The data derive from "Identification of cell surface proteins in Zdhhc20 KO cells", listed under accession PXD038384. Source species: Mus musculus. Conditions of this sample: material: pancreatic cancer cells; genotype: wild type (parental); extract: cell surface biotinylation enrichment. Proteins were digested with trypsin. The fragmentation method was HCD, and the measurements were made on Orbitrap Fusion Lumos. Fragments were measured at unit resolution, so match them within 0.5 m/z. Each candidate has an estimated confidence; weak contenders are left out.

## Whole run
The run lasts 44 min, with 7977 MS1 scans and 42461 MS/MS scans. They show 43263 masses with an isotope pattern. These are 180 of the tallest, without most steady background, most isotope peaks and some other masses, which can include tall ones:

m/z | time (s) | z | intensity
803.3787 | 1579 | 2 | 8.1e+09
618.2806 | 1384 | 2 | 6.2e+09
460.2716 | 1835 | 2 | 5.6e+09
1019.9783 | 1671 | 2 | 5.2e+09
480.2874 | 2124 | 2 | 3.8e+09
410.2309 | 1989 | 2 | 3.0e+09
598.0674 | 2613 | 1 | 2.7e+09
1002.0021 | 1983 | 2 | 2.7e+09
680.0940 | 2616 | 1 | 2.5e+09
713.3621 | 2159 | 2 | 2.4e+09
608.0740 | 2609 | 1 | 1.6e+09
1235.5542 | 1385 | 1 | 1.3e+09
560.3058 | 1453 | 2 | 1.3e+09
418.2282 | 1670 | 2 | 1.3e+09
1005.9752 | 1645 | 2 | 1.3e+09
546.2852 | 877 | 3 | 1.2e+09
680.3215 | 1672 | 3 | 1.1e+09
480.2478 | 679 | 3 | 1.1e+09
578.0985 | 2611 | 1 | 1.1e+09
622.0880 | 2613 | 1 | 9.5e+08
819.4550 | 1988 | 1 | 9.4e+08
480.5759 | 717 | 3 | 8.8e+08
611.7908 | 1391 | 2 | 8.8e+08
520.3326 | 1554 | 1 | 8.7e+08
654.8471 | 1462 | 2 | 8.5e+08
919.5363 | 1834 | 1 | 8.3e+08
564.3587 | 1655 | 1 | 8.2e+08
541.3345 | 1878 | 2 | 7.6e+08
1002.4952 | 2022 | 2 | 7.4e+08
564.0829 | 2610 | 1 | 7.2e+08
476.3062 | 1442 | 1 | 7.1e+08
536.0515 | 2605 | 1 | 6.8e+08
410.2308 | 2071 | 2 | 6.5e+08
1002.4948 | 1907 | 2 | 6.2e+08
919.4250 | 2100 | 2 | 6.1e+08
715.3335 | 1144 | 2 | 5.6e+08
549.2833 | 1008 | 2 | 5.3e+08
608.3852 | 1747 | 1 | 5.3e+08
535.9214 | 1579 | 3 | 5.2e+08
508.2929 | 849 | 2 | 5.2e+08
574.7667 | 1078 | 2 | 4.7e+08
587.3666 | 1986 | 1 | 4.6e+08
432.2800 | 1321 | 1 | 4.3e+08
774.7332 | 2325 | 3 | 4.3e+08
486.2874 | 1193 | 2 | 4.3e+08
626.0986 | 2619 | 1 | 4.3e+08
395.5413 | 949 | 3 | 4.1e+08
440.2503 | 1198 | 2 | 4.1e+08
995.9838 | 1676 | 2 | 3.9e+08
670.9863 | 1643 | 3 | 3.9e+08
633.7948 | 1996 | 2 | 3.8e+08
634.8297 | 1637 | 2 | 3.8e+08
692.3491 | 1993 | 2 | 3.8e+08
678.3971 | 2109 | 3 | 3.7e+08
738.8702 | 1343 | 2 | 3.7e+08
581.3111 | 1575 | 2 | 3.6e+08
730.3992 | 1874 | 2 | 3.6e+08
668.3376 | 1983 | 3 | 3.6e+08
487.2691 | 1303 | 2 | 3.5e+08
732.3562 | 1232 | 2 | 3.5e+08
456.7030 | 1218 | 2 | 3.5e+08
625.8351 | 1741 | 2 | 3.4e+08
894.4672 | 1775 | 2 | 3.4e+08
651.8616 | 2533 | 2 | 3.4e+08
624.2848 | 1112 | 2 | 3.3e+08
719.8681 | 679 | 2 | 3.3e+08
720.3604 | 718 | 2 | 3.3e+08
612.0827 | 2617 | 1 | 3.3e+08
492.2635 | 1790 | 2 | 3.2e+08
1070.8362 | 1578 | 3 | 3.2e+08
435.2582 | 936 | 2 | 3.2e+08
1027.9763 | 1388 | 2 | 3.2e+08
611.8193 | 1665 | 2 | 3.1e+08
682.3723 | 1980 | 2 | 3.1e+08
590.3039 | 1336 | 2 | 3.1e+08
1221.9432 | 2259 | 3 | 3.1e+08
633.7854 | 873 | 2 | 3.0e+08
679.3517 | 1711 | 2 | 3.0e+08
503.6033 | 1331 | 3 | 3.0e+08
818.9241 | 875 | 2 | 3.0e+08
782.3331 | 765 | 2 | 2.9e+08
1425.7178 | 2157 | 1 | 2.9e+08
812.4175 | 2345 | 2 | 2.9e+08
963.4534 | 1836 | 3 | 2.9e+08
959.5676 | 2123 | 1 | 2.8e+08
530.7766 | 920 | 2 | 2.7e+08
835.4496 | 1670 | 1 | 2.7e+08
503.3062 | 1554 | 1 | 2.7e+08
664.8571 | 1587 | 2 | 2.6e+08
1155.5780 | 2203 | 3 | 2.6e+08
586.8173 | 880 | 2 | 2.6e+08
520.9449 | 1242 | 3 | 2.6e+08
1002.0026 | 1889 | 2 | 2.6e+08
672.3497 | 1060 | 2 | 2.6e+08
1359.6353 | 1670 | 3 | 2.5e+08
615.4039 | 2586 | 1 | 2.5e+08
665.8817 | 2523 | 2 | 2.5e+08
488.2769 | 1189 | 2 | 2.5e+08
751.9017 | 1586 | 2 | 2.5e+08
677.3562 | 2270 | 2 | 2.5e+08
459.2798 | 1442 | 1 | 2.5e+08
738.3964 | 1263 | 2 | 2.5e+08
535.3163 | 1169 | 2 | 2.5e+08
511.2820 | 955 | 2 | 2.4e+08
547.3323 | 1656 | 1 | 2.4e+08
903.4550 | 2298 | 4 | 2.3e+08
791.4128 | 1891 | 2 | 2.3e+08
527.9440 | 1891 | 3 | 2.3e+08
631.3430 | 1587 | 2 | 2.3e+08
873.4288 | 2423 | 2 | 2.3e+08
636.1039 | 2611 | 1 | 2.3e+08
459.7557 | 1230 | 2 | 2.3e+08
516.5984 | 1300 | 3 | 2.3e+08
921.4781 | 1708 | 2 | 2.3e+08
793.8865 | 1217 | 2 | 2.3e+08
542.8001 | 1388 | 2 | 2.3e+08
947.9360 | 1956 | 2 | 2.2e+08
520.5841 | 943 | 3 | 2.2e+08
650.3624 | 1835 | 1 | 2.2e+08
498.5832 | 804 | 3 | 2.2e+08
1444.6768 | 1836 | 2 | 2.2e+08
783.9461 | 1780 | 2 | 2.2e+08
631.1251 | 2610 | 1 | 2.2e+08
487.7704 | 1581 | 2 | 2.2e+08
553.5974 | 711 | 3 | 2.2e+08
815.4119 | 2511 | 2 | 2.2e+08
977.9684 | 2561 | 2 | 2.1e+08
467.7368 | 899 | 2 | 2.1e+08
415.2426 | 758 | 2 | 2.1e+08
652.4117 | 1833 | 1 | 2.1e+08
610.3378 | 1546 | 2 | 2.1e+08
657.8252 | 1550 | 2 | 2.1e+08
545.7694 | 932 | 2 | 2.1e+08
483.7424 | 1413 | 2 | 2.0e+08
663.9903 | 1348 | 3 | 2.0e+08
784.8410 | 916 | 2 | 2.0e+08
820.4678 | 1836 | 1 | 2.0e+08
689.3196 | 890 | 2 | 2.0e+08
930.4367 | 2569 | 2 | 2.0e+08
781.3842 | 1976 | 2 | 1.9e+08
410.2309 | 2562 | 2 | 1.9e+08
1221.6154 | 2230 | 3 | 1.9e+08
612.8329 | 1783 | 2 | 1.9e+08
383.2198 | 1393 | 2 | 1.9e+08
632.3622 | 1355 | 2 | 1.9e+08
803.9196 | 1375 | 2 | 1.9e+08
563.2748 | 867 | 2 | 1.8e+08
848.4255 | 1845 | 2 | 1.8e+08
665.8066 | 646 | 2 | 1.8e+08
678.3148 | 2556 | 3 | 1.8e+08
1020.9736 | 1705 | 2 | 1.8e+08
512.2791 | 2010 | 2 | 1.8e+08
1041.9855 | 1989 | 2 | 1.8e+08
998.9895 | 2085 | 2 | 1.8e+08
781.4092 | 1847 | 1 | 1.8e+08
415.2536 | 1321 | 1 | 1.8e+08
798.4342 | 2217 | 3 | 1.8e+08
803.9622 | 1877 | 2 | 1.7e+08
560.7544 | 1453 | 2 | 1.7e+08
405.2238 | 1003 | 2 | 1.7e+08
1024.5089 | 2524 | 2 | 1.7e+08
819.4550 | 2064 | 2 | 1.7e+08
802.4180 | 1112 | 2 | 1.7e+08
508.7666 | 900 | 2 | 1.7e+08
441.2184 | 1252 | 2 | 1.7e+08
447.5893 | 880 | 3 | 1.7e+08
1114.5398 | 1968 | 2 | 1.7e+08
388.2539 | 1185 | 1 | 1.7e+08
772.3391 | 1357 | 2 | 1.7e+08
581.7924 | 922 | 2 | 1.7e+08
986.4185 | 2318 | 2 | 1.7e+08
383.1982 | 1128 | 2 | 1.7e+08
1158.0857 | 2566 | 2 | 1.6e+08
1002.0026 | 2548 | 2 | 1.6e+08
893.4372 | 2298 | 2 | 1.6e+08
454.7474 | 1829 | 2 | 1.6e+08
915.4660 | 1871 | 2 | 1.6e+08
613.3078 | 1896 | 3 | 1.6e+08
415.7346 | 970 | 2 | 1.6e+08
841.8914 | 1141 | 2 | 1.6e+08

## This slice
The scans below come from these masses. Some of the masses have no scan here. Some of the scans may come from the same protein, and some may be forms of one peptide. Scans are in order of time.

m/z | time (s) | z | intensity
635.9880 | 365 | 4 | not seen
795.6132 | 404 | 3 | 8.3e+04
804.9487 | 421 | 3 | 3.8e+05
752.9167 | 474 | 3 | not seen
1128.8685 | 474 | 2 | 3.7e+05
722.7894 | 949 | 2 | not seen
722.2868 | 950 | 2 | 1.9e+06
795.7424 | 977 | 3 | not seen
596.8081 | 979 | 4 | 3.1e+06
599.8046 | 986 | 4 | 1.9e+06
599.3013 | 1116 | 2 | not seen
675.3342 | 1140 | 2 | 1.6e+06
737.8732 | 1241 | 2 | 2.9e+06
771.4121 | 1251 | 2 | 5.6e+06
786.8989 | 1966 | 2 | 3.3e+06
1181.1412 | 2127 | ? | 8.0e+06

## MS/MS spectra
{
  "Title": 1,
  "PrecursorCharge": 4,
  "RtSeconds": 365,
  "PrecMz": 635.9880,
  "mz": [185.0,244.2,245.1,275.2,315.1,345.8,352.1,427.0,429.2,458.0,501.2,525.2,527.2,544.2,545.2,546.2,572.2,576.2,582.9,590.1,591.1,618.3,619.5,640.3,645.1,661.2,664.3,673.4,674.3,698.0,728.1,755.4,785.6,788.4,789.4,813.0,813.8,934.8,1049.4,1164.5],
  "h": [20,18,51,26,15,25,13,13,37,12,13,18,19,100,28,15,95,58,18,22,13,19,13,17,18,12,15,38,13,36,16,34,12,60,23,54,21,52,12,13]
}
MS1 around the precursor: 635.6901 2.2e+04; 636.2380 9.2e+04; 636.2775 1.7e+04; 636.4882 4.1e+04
Identified fragments:
244.2	b2
275.2	y2
315.1	b3
429.2	b4
501.2	y4-H2O
525.2	y9^2
527.2	b5-NH3
544.2	b5
545.2	b5 isotope
576.2	y5
582.9	y10^2
640.3	y11^2
673.4	b6
674.3	b6 isotope
698.0	y12^2
755.4	y13^2
788.4	b7
789.4	b7 isotope
813.0	y14^2
934.8	y16^2
1049.4	y9
1164.5	y10
Assignment: RSANDEDEDDDDDDDDQGEDKK (near certain, 99%)
Protein: Family with sequence similarity 171, member A1 (Fam171a1, A2ATK9)

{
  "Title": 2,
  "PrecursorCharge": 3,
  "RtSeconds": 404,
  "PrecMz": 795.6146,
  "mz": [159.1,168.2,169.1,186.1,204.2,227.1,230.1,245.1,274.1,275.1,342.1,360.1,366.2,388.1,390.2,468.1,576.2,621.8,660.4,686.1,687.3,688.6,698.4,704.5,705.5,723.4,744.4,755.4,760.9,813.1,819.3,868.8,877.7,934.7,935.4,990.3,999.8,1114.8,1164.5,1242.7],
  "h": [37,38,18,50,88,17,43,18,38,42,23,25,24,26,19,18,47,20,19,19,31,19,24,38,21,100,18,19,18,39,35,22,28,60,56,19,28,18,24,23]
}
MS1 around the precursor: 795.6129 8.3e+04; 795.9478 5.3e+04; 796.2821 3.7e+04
Relative to scan 1, the neutral mass is about 156.10 Da lighter. Shared peaks include scan 1's y2, y5, y10, y13^2, y14^2 and y16^2. Shifted by that mass: that scan's b3 to 159.1 (b2 here), b5 to 388.1 (b4 here).
Identified fragments:
159.1	b2
245.1	a3
275.1	y2
360.1	a4
388.1	b4
390.2	y3
468.1	y8^2
576.2	y5
687.3	y6-NH3
704.5	y6
705.5	y6 isotope
755.4	y13^2
813.1	y14^2
819.3	y7
868.8	y15-NH3^2 or y15-H2O^2
877.7	y15^2
934.7	y16^2
999.8	y17^2
1164.5	y10
Assignment: SANDEDEDDDDDDDDQGEDKK (near certain, 99%)
Protein: Family with sequence similarity 171, member A1 (Fam171a1, A2ATK9)

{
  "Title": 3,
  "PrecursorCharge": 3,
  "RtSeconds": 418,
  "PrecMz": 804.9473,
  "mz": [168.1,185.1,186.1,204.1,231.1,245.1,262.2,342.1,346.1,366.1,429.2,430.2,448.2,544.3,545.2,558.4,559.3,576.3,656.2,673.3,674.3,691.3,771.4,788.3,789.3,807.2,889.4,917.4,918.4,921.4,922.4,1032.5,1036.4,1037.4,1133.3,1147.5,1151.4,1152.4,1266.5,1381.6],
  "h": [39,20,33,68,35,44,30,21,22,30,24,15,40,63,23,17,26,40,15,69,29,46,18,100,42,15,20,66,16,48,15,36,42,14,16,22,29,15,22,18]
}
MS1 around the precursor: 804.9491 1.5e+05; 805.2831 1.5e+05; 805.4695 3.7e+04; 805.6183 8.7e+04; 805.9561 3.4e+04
Compared with scan 1, the neutral mass is about 128.10 Da lighter. Shared peaks include that scan's b4, b5, b6 and b7. Shifted by that mass: scan 1's y5 to 448.2 (y4 here), y9 to 921.4 (y8 here), y10 to 1036.4 (y9 here).
Identified fragments:
245.1	y2-NH3
262.2	y2
346.1	y6^2
429.2	b4
448.2	y4
544.3	b5
545.2	b5 isotope
558.4	y5-H2O
559.3	y5-NH3
576.3	y5
656.2	b6-NH3
673.3	b6
691.3	y6 or y12^2
771.4	b7-NH3
788.3	b7
789.3	b7 isotope
889.4	a8
917.4	b8
918.4	b8 isotope
921.4	y8
922.4	y8 isotope
1032.5	b9
1036.4	y9
1037.4	y9 isotope
1147.5	b10
1151.4	y10
1152.4	y10 isotope
1266.5	y11
1381.6	y12
Assignment: RSANDEDEDDDDDDDDQGEDK (near certain, 99%)
Protein: Family with sequence similarity 171, member A1 (Fam171a1, A2ATK9)

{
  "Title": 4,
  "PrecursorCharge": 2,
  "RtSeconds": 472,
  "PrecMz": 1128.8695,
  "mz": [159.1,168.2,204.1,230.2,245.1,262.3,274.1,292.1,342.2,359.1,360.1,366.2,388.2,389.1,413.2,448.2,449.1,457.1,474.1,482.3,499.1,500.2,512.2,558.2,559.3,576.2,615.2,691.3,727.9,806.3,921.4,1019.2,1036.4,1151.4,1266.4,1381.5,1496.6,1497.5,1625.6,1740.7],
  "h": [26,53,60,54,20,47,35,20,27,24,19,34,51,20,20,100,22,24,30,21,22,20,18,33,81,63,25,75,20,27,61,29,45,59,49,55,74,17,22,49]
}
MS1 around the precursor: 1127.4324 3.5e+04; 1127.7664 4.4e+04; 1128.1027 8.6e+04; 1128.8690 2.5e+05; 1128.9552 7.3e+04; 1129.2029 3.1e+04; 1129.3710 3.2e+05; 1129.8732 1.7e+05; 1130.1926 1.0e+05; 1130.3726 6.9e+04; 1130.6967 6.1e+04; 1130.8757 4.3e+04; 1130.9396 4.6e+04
Against scan 2, this peptide measures about 128.10 Da lighter. Recurring here: scan 2's b2 and b4. Shifted by that mass: scan 2's y3 to 262.3 (y2 here), y5 to 448.2 (y4 here), y6 to 576.2 (y5 here), y7 to 691.3 (y6 here), y10 to 1036.4 (y9 here).
Identified fragments:
159.1	b2
245.1	a3 or y2-NH3
262.3	y2
388.2	b4
448.2	y4
449.1	y4 isotope
499.1	b5-H2O
559.3	y5-NH3
576.2	y5
615.2	b6-NH3
691.3	y6
806.3	y7
921.4	y8
1036.4	y9
1151.4	y10
1266.4	y11
1381.5	y12
1496.6	y13
1497.5	y13 isotope
1625.6	y14
1740.7	y15
Assignment: SANDEDEDDDDDDDDQGEDK (near certain, 99%)
Protein: Family with sequence similarity 171, member A1 (Fam171a1, A2ATK9)

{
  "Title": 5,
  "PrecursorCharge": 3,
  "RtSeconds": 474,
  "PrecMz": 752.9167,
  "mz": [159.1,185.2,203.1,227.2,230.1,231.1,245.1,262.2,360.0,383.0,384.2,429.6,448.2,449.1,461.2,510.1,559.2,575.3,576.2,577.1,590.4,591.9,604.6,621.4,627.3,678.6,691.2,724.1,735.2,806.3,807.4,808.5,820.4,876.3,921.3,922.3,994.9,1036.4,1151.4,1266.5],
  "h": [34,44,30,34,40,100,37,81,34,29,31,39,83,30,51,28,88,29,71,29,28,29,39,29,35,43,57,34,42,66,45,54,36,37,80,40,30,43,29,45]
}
Same neutral mass as scan 4, at another charge and at about the same time. The peaks in common include that scan's y2, y4, y5, y7, y8, y9, y10 and y11.
Identified fragments:
159.1	b2
245.1	a3
262.2	y2
448.2	y4
449.1	y4 isotope
461.2	y8^2
576.2	y5
577.1	y5 isotope
691.2	y12^2 or y6
806.3	y7
876.3	b8
921.3	y8
922.3	y8 isotope
1036.4	y9
1151.4	y10
1266.5	y11
Assignment: SANDEDEDDDDDDDDQGEDK (near certain, 99%)
Protein: Family with sequence similarity 171, member A1 (Fam171a1, A2ATK9)

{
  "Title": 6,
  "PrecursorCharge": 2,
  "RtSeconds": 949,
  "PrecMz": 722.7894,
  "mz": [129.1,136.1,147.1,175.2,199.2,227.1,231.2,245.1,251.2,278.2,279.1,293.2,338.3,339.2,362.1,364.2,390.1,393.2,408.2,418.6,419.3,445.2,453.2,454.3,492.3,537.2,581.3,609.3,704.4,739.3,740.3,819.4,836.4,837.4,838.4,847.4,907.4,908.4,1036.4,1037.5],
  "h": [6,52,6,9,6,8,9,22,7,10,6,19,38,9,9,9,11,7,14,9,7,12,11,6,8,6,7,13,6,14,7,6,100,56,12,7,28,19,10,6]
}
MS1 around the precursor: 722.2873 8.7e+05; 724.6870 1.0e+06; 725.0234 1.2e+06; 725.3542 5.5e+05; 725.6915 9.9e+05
Identified fragments:
136.1	immonium Y
175.2	y1
227.1	b2-H2O
245.1	b2
338.3	y2
390.1	b3-H2O
408.2	b3
418.6	y7^2
445.2	y8-H2O^2
453.2	y3
537.2	b4
739.3	y6
740.3	y6 isotope
819.4	y7-NH3
836.4	y7
837.4	y7 isotope
907.4	y8
908.4	y8 isotope
1036.4	y9
1037.5	y9 isotope
Assignment: EDYEAPGNDDYR via the M+1 peak (near certain, 99%)
Protein: Family with sequence similarity 171, member A1 (Fam171a1, A2ATK9)

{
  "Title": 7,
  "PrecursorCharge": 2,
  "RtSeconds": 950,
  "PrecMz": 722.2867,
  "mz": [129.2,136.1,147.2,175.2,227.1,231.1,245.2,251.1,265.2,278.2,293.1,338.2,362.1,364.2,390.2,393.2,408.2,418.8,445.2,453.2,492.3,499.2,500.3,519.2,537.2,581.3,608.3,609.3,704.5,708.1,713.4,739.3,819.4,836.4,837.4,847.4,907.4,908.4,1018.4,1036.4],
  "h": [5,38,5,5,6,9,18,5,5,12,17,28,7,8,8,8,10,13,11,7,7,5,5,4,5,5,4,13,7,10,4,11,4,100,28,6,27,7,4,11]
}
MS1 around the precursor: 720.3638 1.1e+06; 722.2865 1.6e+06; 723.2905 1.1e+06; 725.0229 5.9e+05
Identified fragments:
136.1	immonium Y
175.2	y1
227.1	b2-H2O
245.2	b2
338.2	y2
390.2	b3-H2O
408.2	b3
418.8	y7^2
445.2	y8-H2O^2
453.2	y3
519.2	b4-H2O
537.2	b4
608.3	b5
713.4	precursor-H2O^2
739.3	y6
819.4	y7-NH3
836.4	y7
837.4	y7 isotope
907.4	y8
908.4	y8 isotope
1018.4	y9-H2O
1036.4	y9
Assignment: EDYEAPGNDDYR (near certain, 99%)
Protein: Family with sequence similarity 171, member A1 (Fam171a1, A2ATK9)

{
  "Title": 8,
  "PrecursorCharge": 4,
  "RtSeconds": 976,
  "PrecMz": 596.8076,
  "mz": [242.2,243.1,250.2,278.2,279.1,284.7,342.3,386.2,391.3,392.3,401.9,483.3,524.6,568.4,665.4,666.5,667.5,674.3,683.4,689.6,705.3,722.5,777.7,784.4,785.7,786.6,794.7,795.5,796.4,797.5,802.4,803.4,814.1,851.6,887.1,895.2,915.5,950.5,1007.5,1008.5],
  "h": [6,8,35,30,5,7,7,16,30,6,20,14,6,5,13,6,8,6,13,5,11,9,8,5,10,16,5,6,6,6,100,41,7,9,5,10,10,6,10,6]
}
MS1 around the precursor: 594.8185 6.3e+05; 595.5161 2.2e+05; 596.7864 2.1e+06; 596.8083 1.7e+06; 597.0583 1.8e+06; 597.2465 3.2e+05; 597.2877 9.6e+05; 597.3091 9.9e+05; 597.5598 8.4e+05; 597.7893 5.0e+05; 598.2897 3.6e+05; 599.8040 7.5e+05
Identified fragments:
242.2	b5^2
243.1	a3
342.3	b7^2
386.2	b4 or y3-NH3
483.3	b5
665.4	b7-H2O
666.5	b7-H2O isotope
683.4	b7
689.6	b13^2
705.3	y18^3
785.7	b15-H2O^2
796.4	b8
797.5	y6
851.6	y14^2
895.2	y15^2
1007.5	y8
1008.5	y8 isotope
Assignment: GRGDPLSLQQSHTPLQEHQQK (very likely, 90%)
Protein: Family with sequence similarity 171, member A1 (Fam171a1, A2ATK9)

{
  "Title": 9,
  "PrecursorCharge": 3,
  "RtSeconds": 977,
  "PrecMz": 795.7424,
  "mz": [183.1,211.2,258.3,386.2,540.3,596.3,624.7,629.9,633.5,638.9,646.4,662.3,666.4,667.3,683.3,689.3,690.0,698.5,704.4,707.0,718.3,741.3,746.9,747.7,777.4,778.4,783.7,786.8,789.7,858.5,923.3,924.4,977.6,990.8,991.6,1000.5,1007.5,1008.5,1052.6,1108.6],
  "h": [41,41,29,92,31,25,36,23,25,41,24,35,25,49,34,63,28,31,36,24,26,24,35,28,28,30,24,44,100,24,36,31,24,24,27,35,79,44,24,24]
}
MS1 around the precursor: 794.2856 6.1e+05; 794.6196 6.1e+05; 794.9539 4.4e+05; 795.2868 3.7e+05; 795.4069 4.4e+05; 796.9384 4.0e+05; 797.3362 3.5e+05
Identified fragments:
386.2	b4
540.3	y4
596.3	b6
629.9	b12-H2O^2
638.9	b12^2
667.3	y11^2 or y17^3
683.3	b7
689.3	b13^2
704.4	b19^3
746.9	b20^3
778.4	b8-H2O
789.7	precursor-H2O^3
858.5	b16^2
923.3	b17^2
991.6	b18^2
1000.5	y17^2
1007.5	y8
1008.5	y8 isotope
1052.6	b10
1108.6	y9
Assignment: GRGDPLSLQQSHTPLQEHQQK via the M+1 peak (near certain, 99%)
Protein: Family with sequence similarity 171, member A1 (Fam171a1, A2ATK9)

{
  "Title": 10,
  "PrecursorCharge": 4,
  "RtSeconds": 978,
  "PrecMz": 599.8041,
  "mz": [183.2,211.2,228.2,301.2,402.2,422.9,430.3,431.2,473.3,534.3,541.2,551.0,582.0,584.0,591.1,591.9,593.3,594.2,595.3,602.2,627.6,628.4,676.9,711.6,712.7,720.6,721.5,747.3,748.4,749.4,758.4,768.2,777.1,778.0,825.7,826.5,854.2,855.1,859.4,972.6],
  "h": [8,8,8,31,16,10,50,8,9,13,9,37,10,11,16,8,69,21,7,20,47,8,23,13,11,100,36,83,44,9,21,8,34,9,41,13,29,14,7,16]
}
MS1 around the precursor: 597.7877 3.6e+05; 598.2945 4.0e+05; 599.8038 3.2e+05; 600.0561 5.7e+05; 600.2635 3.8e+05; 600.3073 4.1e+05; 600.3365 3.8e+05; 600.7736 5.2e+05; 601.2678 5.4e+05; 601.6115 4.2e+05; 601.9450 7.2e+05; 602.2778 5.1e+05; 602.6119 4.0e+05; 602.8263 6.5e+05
Identified fragments:
211.2	b2-NH3
228.2	b2
402.2	y4
422.9	b8^2
430.3	b4
431.2	b4 isotope
473.3	y5
551.0	y16^3
584.0	y11^2
593.3	b5
594.2	b5 isotope
602.2	y6
627.6	y12^2
676.9	y13^2
720.6	y14^2
747.3	b7
748.4	b7 isotope
777.1	y15^2
825.7	y16^2
854.2	y17^2
Assignment: RASDYPGPLSVSSHSRPEAPGTK (near certain, 99%)
Protein: Family with sequence similarity 171, member A1 (Fam171a1, A2ATK9)

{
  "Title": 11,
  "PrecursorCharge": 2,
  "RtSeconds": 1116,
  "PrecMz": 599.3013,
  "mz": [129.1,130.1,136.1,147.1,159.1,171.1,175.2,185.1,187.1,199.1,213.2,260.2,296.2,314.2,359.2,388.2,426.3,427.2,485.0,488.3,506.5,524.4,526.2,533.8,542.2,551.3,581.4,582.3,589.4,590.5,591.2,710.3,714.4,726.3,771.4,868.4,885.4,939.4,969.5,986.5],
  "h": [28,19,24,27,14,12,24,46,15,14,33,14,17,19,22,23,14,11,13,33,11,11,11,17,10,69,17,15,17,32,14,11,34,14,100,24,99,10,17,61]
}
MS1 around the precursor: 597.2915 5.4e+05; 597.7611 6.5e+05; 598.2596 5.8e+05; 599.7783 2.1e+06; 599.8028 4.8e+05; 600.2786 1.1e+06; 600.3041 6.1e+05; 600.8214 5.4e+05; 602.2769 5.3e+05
Identified fragments:
129.1	y1-H2O
147.1	y1
159.1	a2
187.1	b2
260.2	y2
359.2	b4
488.3	y4
506.5	y9^2
581.4	a6
589.4	y5
590.5	precursor-H2O^2
591.2	b6-H2O
710.3	b7
726.3	y6
Assignment: GEGDLHTPMLK (near certain, 99%)
Protein: Family with sequence similarity 171, member A1 (Fam171a1, A2ATK9)

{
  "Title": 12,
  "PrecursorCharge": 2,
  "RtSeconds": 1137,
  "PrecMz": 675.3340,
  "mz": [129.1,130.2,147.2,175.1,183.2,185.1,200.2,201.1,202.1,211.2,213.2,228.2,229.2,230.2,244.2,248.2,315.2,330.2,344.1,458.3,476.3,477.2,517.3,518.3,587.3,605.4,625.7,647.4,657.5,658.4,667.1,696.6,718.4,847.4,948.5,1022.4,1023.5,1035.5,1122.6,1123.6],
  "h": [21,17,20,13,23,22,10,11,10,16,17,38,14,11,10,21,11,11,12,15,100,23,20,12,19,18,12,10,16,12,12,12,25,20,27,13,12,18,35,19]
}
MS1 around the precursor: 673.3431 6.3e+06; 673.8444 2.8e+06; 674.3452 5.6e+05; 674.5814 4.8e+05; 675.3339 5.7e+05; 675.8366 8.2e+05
Identified fragments:
129.1	y1-H2O
147.2	y1
200.2	a2
211.2	b2-NH3
228.2	b2
248.2	y2
315.2	b3
458.3	y4-H2O
476.3	y4
477.2	y4 isotope
587.3	y5-H2O
605.4	y5
718.4	y6
847.4	y7
948.5	y8
1035.5	y9
1122.6	y10
1123.6	y10 isotope
Assignment: LNSSTELEPMTK (near certain, 99%)
Protein: V-set and immunoglobulin domain-containing protein 1 (Vsig1, Q9D2J4)

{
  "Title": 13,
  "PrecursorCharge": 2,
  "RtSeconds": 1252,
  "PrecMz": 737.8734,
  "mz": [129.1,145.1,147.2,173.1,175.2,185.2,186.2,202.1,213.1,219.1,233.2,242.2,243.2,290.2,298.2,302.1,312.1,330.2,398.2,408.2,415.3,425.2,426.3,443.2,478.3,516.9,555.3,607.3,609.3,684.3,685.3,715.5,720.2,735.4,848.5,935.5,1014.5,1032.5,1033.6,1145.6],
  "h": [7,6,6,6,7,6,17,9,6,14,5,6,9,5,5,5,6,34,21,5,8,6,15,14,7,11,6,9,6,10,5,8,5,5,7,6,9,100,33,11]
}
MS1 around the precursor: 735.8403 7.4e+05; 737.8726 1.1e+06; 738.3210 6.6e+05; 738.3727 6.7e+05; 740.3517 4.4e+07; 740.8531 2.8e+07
Identified fragments:
129.1	y1-H2O
145.1	b2
147.2	y1
202.1	b3
302.1	a4
312.1	b4-H2O
330.2	b4
415.3	a5
425.2	b5-H2O
426.3	b5-NH3
443.2	b5
478.3	y4
516.9	y9^2
607.3	y5
609.3	b7-H2O
735.4	y6
848.5	y7
935.5	y8
1014.5	y9-H2O
1032.5	y9
1033.6	y9 isotope
1145.6	y10
Assignment: SGGQLPSLQEETTK (near certain, 99%)
Protein: Family with sequence similarity 171, member A1 (Fam171a1, A2ATK9)

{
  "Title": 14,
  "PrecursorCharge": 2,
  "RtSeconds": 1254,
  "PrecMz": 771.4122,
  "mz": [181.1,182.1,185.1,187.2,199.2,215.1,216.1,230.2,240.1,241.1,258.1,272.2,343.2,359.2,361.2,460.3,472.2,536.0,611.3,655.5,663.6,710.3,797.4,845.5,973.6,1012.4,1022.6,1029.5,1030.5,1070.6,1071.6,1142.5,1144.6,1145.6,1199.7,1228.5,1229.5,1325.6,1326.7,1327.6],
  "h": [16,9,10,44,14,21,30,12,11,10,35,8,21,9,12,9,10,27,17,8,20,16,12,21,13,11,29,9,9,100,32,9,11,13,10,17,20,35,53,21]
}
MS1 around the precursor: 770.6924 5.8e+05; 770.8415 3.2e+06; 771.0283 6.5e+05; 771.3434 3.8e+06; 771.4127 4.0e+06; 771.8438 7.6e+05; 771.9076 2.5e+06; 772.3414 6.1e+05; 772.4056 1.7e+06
Identified fragments:
187.2	a2
215.1	b2
343.2	b3
361.2	y3
460.3	y4
472.2	b4
536.0	y11^2
655.5	y13-H2O^2
797.4	a9
845.5	y8
973.6	y10
1070.6	y11
1071.6	y11 isotope
1199.7	y12
Assignment: TLQEPGAGAQEVTLK (near certain, 99%)
Protein: Family with sequence similarity 171, member A1 (Fam171a1, A2ATK9)

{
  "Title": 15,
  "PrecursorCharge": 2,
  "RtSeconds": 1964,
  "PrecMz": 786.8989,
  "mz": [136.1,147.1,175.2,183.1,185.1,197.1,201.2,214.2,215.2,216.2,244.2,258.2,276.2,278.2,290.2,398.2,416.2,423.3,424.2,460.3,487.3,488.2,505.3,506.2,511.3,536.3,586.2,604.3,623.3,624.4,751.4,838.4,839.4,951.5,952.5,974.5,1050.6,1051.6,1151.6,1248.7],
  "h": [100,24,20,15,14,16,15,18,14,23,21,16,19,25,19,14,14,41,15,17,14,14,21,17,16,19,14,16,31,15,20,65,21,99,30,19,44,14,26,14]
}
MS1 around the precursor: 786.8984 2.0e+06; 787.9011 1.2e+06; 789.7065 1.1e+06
Identified fragments:
136.1	immonium Y
147.1	y1
258.2	y2-H2O
276.2	y2
290.2	b3-H2O
423.3	y3
424.2	y3 isotope
505.3	b5-H2O
536.3	y4
604.3	b6-H2O
623.3	y5
624.4	y5 isotope
751.4	y6
838.4	y7
839.4	y7 isotope
951.5	y8
952.5	y8 isotope
1050.6	y9
1051.6	y9 isotope
1151.6	y10
1248.7	y11-NH3
Assignment: GSYNTVLSQSLFEK (near certain, 99%)
Protein: Family with sequence similarity 171, member A1 (Fam171a1, A2ATK9)

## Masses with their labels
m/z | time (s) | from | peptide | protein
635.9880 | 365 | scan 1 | RSANDEDEDDDDDDDDQGEDKK | Fam171a1
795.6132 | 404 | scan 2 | SANDEDEDDDDDDDDQGEDKK | Fam171a1
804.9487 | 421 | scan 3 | RSANDEDEDDDDDDDDQGEDK | Fam171a1
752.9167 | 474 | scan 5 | SANDEDEDDDDDDDDQGEDK | Fam171a1
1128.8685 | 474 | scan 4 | SANDEDEDDDDDDDDQGEDK | Fam171a1
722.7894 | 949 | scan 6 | EDYEAPGNDDYR via the M+1 peak | Fam171a1
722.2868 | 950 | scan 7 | EDYEAPGNDDYR | Fam171a1
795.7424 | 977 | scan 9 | GRGDPLSLQQSHTPLQEHQQK via the M+1 peak | Fam171a1
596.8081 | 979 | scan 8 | GRGDPLSLQQSHTPLQEHQQK | Fam171a1
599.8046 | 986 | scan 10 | RASDYPGPLSVSSHSRPEAPGTK | Fam171a1
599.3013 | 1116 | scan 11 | GEGDLHTPMLK | Fam171a1
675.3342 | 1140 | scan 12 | LNSSTELEPMTK | Vsig1
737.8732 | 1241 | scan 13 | SGGQLPSLQEETTK | Fam171a1
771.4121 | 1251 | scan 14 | TLQEPGAGAQEVTLK | Fam171a1
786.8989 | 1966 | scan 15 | GSYNTVLSQSLFEK | Fam171a1
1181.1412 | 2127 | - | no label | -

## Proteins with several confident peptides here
- Scans 1, 2, 3, 4, 5, 6, 7, 8, 9, 10, 11, 13, 14 and 15: 11 peptides of Family with sequence similarity 171, member A1 (Fam171a1, A2ATK9). These scans cover residues 23-37, 369-391, 406-416, 475-500, 755-775, 824-837 and 854-875 of its 892 residues.